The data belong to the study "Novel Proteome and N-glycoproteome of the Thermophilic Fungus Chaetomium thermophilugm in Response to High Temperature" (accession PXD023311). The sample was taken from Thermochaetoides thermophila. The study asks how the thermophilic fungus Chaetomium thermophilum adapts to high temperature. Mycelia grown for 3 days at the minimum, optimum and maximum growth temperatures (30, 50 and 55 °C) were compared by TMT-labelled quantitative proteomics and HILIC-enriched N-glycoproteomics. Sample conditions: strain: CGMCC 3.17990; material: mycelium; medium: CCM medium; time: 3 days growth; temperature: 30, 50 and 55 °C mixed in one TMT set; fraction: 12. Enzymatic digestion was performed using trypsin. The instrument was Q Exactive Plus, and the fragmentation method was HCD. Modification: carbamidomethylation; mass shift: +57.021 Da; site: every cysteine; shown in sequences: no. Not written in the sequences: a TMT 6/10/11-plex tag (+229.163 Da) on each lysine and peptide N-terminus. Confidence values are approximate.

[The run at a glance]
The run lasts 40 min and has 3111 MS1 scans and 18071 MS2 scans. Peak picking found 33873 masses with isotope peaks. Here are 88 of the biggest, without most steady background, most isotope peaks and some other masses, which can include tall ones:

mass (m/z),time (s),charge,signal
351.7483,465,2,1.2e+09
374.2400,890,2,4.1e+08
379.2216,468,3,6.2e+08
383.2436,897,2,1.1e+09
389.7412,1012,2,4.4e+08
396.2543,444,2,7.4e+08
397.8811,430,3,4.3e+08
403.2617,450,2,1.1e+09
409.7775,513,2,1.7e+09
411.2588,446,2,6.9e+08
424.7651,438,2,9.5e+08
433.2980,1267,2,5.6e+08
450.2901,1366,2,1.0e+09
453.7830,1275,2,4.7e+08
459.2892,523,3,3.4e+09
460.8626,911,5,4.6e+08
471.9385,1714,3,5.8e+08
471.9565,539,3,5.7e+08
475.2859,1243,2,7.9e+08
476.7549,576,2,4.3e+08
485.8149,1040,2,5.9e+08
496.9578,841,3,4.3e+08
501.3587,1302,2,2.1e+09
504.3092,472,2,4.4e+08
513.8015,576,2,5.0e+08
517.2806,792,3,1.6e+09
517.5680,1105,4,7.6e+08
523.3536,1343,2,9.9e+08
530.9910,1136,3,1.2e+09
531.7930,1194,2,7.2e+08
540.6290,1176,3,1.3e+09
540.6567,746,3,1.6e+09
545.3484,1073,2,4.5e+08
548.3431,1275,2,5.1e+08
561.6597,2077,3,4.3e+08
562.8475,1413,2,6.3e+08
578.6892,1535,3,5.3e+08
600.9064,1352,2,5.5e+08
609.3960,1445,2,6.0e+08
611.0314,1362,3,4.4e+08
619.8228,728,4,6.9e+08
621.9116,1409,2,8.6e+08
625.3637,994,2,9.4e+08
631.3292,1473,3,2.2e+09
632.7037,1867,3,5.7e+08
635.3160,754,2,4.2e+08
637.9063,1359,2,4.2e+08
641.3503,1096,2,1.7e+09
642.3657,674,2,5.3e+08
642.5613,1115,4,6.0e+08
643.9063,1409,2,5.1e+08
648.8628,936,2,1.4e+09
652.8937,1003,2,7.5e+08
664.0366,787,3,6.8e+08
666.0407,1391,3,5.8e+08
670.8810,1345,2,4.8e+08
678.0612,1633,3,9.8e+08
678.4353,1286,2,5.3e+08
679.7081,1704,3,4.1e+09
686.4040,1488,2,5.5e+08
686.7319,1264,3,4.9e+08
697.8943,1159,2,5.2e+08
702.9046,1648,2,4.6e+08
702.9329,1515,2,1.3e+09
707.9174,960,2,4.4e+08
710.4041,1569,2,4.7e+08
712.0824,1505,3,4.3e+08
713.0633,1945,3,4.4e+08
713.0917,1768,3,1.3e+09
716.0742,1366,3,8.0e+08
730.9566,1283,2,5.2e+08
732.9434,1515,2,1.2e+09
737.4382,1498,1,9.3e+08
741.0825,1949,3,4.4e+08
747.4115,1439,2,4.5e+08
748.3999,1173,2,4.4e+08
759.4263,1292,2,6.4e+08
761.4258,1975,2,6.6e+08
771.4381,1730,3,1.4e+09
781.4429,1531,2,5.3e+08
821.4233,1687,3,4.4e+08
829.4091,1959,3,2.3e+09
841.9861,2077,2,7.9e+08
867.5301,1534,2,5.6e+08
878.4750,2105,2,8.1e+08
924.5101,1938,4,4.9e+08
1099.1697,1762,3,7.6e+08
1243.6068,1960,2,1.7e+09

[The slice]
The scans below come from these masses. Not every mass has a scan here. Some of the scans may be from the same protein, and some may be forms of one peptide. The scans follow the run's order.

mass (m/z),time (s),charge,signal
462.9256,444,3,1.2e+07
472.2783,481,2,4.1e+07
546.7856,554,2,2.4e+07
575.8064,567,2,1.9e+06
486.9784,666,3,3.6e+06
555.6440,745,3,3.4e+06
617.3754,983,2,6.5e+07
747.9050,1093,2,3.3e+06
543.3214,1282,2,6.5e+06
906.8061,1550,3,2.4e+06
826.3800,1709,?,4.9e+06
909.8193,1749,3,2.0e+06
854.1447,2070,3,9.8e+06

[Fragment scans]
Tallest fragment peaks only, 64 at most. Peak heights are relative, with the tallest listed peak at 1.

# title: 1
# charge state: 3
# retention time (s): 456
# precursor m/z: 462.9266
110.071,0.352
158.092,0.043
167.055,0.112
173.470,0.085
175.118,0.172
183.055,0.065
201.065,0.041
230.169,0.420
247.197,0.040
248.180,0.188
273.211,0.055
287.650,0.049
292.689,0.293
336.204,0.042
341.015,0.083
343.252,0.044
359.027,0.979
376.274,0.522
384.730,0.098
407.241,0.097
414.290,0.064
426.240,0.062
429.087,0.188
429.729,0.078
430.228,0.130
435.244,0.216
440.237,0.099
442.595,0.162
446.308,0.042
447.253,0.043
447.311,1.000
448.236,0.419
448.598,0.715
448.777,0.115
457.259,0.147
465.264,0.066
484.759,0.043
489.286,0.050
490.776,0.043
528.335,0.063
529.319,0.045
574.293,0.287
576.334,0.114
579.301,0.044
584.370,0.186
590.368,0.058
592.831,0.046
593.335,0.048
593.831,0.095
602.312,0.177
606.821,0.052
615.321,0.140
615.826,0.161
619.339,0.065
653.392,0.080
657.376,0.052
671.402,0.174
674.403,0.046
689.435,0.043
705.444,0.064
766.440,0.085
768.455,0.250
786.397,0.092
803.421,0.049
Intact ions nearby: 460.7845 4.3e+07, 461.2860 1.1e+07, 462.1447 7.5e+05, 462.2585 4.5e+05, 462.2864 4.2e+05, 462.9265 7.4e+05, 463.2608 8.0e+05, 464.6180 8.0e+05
Assigned peaks: 158.092 is y1-NH3 | 175.118 is y1 | 230.169 is tag ion | 287.650 is y5++ | 343.252 is b1 | 407.241 is b5++ | 414.290 is b2 | 429.729 is y7++ | 447.253 is b6-NH3++ | 529.319 is b3 | 574.293 is y5 | 657.376 is b4
Putative peptide: LAN[+0.9840]QRPNSTR
How sure: possible
Also possible: LANQ[+0.9840]RPNSTR (unlikely)
Positional isomers that this scan does not fully resolve.

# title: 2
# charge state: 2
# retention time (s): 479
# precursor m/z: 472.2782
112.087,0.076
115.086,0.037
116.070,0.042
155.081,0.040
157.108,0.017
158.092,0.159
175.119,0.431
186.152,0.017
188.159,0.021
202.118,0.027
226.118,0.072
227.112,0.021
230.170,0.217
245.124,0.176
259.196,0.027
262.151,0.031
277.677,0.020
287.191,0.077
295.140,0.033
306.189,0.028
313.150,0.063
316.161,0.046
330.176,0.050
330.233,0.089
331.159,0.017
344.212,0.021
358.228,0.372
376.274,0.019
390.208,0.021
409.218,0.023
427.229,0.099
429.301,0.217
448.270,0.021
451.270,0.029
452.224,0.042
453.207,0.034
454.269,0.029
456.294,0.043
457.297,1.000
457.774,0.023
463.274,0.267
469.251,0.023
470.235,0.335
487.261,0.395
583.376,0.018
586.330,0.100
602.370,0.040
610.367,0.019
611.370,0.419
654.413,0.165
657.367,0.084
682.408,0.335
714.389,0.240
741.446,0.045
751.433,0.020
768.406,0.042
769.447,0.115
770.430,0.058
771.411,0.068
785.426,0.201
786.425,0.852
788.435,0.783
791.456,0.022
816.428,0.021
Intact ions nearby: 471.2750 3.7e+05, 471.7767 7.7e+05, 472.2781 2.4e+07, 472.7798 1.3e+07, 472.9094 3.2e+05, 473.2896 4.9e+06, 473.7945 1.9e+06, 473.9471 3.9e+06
Assigned peaks: 112.087 is immonium R-NH3 | 155.081 is internal PG | 157.108 is y1-H2O | 158.092 is y1-NH3 | 175.119 is y1 | 226.118 is internal PGA | 230.170 is tag ion | 245.124 is y2-NH3 | 259.196 is a1 | 262.151 is y2 | 287.191 is b1 | 313.150 is internal PGAS | 316.161 is y3-NH3 | 330.233 is a2 | 358.228 is b2 | 390.208 is y4 | 429.301 is a3 | 457.297 is b3 | 463.274 is precursor-H2O++ | 469.251 is y5-H2O | 470.235 is y5-NH3 | 487.261 is y5 | 583.376 is a5 | 586.330 is y6 | 611.370 is b5 | 654.413 is a6 | 657.367 is y7 | 682.408 is b6 | 741.446 is a7 | 751.433 is b7-H2O | 769.447 is b7
Putative peptide: GAVPGASR
How sure: confident

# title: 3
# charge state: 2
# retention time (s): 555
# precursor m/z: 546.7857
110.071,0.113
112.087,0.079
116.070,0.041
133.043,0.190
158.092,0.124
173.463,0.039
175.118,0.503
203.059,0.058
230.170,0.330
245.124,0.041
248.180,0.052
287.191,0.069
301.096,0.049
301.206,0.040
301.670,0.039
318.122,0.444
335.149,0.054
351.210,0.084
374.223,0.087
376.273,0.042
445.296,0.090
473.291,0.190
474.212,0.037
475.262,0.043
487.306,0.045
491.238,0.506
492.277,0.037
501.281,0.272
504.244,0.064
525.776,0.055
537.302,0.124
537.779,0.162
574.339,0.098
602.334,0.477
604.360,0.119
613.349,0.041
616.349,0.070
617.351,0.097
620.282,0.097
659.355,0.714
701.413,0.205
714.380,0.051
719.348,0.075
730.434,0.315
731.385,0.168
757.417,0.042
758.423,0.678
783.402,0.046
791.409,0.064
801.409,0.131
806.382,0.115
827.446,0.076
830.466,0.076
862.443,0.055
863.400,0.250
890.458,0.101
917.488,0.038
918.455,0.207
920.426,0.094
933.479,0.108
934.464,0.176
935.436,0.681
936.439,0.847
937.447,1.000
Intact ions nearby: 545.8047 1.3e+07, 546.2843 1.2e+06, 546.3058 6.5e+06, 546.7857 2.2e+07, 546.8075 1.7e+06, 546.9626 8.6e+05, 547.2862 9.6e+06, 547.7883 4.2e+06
Assigned peaks: 112.087 is immonium R-NH3 | 133.043 is immonium C(cam) | 158.092 is y1-NH3 | 175.118 is y1 | 230.170 is tag ion | 287.191 is b1 | 318.122 is y2-NH3 | 335.149 is y2 | 374.223 is b2 | 445.296 is a3 | 473.291 is b3 | 474.212 is y4-NH3 | 491.238 is y4 | 537.779 is precursor-H2O++ | 574.339 is a4 | 602.334 is b4 | 620.282 is y5 | 659.355 is b5 | 719.348 is y6 | 758.423 is b6 | 806.382 is y7 | 890.458 is a7 | 918.455 is b7
Putative peptide: GSVEGVCR
How sure: confident

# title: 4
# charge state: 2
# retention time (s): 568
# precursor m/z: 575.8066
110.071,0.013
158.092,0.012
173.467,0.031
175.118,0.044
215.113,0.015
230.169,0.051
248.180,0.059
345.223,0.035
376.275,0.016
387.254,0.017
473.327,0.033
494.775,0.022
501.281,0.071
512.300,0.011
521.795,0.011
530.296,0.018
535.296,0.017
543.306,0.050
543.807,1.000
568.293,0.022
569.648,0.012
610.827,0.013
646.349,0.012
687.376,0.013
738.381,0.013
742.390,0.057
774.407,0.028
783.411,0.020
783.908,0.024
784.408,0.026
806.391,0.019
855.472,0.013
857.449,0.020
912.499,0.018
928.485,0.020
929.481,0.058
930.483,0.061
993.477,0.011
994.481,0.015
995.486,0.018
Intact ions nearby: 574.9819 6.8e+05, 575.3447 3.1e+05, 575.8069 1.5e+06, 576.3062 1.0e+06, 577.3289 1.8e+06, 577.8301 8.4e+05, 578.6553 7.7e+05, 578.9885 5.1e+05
Assigned peaks: 158.092 is y1-NH3 | 175.118 is y1 | 215.113 is y2-NH3 | 230.169 is tag ion | 345.223 is y3 | 512.300 is b3-CH4SO | 543.807 is precursor-CH4SO++ | 646.349 is y6 | 742.390 is b5-CH4SO | 774.407 is y7 | 806.391 is b5 | 855.472 is b6-CH4SO | 912.499 is b7-CH4SO
Putative peptide: M[+15.9949]QATELGR
How sure: probable

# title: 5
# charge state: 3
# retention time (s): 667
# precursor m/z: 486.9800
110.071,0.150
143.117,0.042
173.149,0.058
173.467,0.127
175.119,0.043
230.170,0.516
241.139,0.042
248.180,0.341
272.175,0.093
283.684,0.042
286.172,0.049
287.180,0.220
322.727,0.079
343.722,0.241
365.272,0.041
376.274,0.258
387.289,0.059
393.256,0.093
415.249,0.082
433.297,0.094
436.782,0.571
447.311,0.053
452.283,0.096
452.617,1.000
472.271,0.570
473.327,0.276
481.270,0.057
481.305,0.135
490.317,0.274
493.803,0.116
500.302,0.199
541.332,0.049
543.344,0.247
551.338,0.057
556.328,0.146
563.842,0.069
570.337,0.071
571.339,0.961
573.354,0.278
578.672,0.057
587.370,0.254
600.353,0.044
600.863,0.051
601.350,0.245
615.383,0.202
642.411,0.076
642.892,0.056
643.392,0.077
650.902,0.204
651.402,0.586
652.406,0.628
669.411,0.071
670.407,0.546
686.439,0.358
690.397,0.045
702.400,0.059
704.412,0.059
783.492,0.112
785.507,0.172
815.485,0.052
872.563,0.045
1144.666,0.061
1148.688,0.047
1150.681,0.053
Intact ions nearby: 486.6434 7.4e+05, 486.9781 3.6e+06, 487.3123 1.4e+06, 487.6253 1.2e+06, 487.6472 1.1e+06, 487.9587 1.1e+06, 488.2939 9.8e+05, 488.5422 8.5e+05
Assigned peaks: no ion series assigned
Putative peptide: no reliable match

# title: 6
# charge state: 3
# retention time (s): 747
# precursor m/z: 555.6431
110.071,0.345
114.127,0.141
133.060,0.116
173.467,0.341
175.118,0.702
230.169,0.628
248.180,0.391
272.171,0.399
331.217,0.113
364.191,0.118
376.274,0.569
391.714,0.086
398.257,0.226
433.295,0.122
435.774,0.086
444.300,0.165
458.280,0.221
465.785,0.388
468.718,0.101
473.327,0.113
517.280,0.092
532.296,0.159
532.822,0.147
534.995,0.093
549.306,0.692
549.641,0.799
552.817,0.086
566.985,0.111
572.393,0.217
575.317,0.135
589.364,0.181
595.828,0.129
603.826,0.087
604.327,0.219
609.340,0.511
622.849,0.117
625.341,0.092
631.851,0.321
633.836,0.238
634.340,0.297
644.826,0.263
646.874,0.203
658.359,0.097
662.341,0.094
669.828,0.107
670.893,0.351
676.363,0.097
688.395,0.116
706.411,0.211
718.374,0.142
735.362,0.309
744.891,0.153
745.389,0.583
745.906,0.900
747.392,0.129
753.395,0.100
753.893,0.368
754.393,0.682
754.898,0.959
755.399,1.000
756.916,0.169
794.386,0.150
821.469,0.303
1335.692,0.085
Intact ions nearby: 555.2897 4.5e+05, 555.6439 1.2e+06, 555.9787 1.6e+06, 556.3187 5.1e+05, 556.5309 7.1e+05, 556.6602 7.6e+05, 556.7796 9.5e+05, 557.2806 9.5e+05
Assigned peaks: 175.118 is y1 | 230.169 is tag ion | 458.280 is b2 | 465.785 is b4++ | 549.641 is precursor-H2O+++ | 552.817 is b6++ | 604.327 is y9++ | 622.849 is b8-H2O++ | 631.851 is b8++ | 688.395 is b9++ | 735.362 is y7 | 745.906 is b10++
Putative peptide: LDKDSSGTIDR
How sure: possible

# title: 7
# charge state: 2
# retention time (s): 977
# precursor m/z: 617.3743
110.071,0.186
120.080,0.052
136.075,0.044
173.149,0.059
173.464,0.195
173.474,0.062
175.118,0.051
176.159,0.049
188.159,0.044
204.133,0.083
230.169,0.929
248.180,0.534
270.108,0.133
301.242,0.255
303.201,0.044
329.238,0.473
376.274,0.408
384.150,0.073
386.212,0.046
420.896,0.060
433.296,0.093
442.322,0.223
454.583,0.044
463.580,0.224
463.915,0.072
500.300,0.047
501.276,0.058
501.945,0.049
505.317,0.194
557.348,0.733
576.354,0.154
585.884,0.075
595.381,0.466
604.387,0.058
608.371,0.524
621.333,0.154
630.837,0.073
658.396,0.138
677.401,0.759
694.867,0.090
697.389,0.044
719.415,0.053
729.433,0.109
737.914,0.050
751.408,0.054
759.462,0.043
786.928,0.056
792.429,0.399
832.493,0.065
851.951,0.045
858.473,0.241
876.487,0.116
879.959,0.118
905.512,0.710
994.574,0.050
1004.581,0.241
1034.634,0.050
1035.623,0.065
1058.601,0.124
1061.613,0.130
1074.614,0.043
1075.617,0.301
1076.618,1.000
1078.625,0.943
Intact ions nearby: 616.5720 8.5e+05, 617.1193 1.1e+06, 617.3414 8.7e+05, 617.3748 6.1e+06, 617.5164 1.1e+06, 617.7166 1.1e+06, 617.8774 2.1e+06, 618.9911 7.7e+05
Assigned peaks: 230.169 is tag ion | 301.242 is a1 | 329.238 is b1 | 376.274 is y1 | 442.322 is b2 | 505.317 is y2 | 557.348 is b3 | 576.354 is y3 | 608.371 is precursor-H2O++ | 658.396 is b4 | 677.401 is y4 | 729.433 is b5 | 792.429 is y5 | 858.473 is b6 | 905.512 is y6
Putative peptide: VLDTAEK
How sure: confident

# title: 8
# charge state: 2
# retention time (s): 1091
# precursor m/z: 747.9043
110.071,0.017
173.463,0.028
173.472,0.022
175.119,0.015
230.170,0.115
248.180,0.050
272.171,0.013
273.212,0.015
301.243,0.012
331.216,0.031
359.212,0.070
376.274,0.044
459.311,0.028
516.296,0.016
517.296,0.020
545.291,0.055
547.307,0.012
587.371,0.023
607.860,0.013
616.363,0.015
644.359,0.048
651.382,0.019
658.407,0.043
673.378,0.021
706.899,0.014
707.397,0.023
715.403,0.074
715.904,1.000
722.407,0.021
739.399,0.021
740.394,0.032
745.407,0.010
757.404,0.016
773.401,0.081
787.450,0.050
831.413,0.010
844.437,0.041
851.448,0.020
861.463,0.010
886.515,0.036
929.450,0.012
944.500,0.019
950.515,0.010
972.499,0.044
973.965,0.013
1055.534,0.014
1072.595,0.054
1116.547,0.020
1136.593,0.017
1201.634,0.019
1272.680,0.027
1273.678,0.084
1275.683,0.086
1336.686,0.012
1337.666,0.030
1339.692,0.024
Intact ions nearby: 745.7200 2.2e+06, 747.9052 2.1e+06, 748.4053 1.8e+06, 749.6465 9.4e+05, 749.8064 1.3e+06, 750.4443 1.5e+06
Assigned peaks: 230.170 is tag ion | 331.216 is a1 | 359.212 is b1 | 376.274 is y1 | 459.311 is y2-CH4SO | 517.296 is a2 | 545.291 is b2 | 587.371 is y3-CH4SO | 616.363 is a3 | 644.359 is b3 | 658.407 is y4-CH4SO | 715.904 is precursor-CH4SO++ | 722.407 is y4 | 745.407 is a4 | 773.401 is b4 | 787.450 is y5-CH4SO | 844.437 is b5 | 851.448 is y5 | 886.515 is y6-CH4SO | 944.500 is a6 | 950.515 is y6 | 972.499 is b6 | 1055.534 is b7-CH4SO | 1072.595 is y7-CH4SO | 1136.593 is y7
Putative peptide: EWVEAQM[+15.9949]K
How sure: confident

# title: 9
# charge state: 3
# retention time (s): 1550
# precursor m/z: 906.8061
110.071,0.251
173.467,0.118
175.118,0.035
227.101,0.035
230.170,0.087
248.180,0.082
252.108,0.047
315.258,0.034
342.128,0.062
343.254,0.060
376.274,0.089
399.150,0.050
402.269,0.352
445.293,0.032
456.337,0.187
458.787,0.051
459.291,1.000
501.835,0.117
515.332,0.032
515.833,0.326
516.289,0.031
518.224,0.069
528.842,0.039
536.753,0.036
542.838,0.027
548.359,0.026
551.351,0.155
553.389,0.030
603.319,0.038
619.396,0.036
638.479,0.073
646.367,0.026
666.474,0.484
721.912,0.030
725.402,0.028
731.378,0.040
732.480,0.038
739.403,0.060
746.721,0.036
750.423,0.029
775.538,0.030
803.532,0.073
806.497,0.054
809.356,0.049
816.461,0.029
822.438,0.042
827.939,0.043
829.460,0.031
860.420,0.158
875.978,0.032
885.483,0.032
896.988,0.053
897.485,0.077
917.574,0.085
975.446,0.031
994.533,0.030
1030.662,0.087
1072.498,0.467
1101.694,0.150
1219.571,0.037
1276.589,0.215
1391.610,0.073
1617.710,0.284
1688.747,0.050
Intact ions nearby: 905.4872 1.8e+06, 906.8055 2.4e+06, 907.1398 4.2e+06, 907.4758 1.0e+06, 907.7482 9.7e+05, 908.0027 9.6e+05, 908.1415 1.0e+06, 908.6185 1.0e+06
Assigned peaks: 110.071 is immonium H | 175.118 is y1 | 227.101 is internal PE | 230.170 is tag ion | 252.108 is internal HN | 315.258 is a1 | 342.128 is internal PED | 343.254 is b1 | 399.150 is internal PEDG | 402.269 is b5++ | 456.337 is b2 | 459.291 is b6++ | 515.833 is b7++ | 516.289 is y5 | 536.753 is y10++ | 542.838 is b8-NH3++ | 551.351 is b8++ | 553.389 is b3 | 603.319 is y6 | 638.479 is a4 | 646.367 is internal PIHNLA | 666.474 is b4 | 721.912 is b11++ | 731.378 is y7 | 750.423 is b12++ | 775.538 is a5 | 803.532 is b5 | 809.356 is y15++ | 860.420 is y8 | 917.574 is b6 | 975.446 is y9 | 1030.662 is b7 | 1072.498 is y10 | 1101.694 is b8 | 1219.571 is y11 | 1276.589 is y12 | 1391.610 is y13 | 1617.710 is y15 | 1688.747 is y16
Putative peptide: IIPIHNLAPEDGFPDEQSGGNLR
How sure: confident

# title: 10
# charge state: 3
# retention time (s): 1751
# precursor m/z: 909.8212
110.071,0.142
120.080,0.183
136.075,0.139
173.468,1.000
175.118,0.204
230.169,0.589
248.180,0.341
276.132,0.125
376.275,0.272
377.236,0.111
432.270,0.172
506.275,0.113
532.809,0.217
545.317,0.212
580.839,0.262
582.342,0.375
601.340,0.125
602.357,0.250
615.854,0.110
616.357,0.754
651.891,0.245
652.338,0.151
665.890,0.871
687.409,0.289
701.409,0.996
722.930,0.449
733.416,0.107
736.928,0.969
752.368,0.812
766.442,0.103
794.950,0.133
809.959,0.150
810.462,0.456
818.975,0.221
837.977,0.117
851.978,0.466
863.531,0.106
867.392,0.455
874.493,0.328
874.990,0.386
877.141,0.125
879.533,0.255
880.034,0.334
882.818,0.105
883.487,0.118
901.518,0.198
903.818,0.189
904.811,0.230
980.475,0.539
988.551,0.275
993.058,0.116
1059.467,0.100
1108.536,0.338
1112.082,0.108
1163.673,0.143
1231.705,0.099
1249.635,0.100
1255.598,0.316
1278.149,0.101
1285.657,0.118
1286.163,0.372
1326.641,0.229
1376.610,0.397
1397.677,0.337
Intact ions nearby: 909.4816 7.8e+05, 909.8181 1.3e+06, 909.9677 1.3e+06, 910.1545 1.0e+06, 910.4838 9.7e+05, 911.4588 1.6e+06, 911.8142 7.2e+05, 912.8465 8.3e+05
Assigned peaks: 120.080 is immonium F | 175.118 is y1 | 230.169 is tag ion | 276.132 is internal FQ | 377.236 is b1 | 432.270 is b3++ | 506.275 is b2 | 545.317 is b5++ | 580.839 is b6++ | 616.357 is b7++ | 665.890 is b8++ | 701.409 is b9++ | 736.928 is b10++ | 752.368 is y7 | 810.462 is b11++ | 863.531 is b3 | 867.392 is y8 | 874.493 is b12++ | 874.990 is b12++ M+1 | 903.818 is precursor-H2O+++ | 980.475 is y9 | 988.551 is b14++ | 1108.536 is y10 | 1231.705 is b7 | 1255.598 is y11 | 1326.641 is y12 | 1397.677 is y13
Putative peptide: FEKPEAAVAAFQLDGSTFQGR
How sure: confident

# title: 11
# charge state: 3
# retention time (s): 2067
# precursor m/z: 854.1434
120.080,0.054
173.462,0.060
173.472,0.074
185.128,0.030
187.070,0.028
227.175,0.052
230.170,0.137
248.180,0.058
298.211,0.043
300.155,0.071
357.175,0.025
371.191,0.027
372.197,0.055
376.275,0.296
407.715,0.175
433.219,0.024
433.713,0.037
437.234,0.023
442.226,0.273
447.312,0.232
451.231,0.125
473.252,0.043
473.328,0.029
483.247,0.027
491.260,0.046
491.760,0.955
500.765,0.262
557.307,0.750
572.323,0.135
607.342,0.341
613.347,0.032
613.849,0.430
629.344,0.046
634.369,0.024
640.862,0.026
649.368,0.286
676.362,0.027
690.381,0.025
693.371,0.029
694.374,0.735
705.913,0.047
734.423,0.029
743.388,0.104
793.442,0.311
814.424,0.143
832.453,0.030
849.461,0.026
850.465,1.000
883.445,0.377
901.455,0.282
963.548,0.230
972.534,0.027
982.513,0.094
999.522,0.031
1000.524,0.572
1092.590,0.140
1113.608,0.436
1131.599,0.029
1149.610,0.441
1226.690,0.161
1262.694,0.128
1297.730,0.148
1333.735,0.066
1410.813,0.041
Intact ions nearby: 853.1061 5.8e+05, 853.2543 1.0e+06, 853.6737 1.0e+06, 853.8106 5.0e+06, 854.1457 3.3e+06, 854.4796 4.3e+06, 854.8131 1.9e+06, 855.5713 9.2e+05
Assigned peaks: 185.128 is internal LA | 187.070 is internal GE | 227.175 is internal LL | 230.170 is tag ion | 298.211 is internal LLA | 300.155 is internal LGE | 357.175 is internal GELG | 371.191 is internal ALGE | 376.275 is y1 | 447.312 is y2 | 473.252 is b3 | 572.323 is b4 | 607.342 is y3 | 629.344 is b5 | 676.362 is y4-H2O | 694.374 is y4 | 743.388 is b6 | 793.442 is y5 | 814.424 is b7 | 832.453 is y6-H2O | 850.465 is y6 | 883.445 is b8-H2O | 901.455 is b8 | 963.548 is y7 | 972.534 is a9 | 982.513 is b9-H2O | 1000.524 is b9 | 1092.590 is y8 | 1113.608 is b10 | 1131.599 is y9-H2O | 1149.610 is y9 | 1226.690 is b11 | 1262.694 is y10 | 1297.730 is b12 | 1333.735 is y11 | 1410.813 is b13
Putative peptide: DGAVGNASVLLALGELGVSCAK picked at isotope +1
How sure: confident

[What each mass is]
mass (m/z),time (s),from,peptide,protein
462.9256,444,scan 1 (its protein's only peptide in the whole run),LAN[+0.9840]QRPNSTR (only a guess),"Uncharacterized protein (G0SCD9), if the peptide is right (rests on one peptide)"
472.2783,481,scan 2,GAVPGASR,Cytochrome oxidase c assembly-domain-containing protein (G0S990)
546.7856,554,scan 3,GSVEGVCR,Fe2OG dioxygenase domain-containing protein (G0S9U3)
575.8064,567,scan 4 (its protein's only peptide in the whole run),M[+15.9949]QATELGR,RNA helicase (G0S0B9) (rests on one peptide)
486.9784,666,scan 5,not assigned,-
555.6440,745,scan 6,LDKDSSGTIDR (uncertain),"Calcineurin subunit B (G0SGV6), if the peptide is right"
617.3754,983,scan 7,VLDTAEK,Cytochrome oxidase c assembly-domain-containing protein (G0S990)
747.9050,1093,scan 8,EWVEAQM[+15.9949]K,Cytochrome oxidase c assembly-domain-containing protein (G0S990)
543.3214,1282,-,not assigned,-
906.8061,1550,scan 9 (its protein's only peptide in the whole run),IIPIHNLAPEDGFPDEQSGGNLR,Putative ER to golgi transport protein (G0S2F3) (rests on one peptide)
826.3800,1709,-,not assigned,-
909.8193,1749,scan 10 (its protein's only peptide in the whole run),FEKPEAAVAAFQLDGSTFQGR,Multiple RNA-binding domain-containing protein 1 (G0SCS2) (rests on one peptide)
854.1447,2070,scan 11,DGAVGNASVLLALGELGVSCAK picked at isotope +1,Fe2OG dioxygenase domain-containing protein (G0S9U3)

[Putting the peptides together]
- Scans 2, 7 and 8: 3 peptides of Cytochrome oxidase c assembly-domain-containing protein (CTHT_0044980, G0S990, Chaetomium thermophilum). These scans cover residues 35-42, 148-155 and 203-209 of its 360 residues.
- Scans 3 and 11: 2 peptides of Fe2OG dioxygenase domain-containing protein (CTHT_0047190, G0S9U3, Chaetomium thermophilum). These scans cover residues 870-899 of its 1061 residues.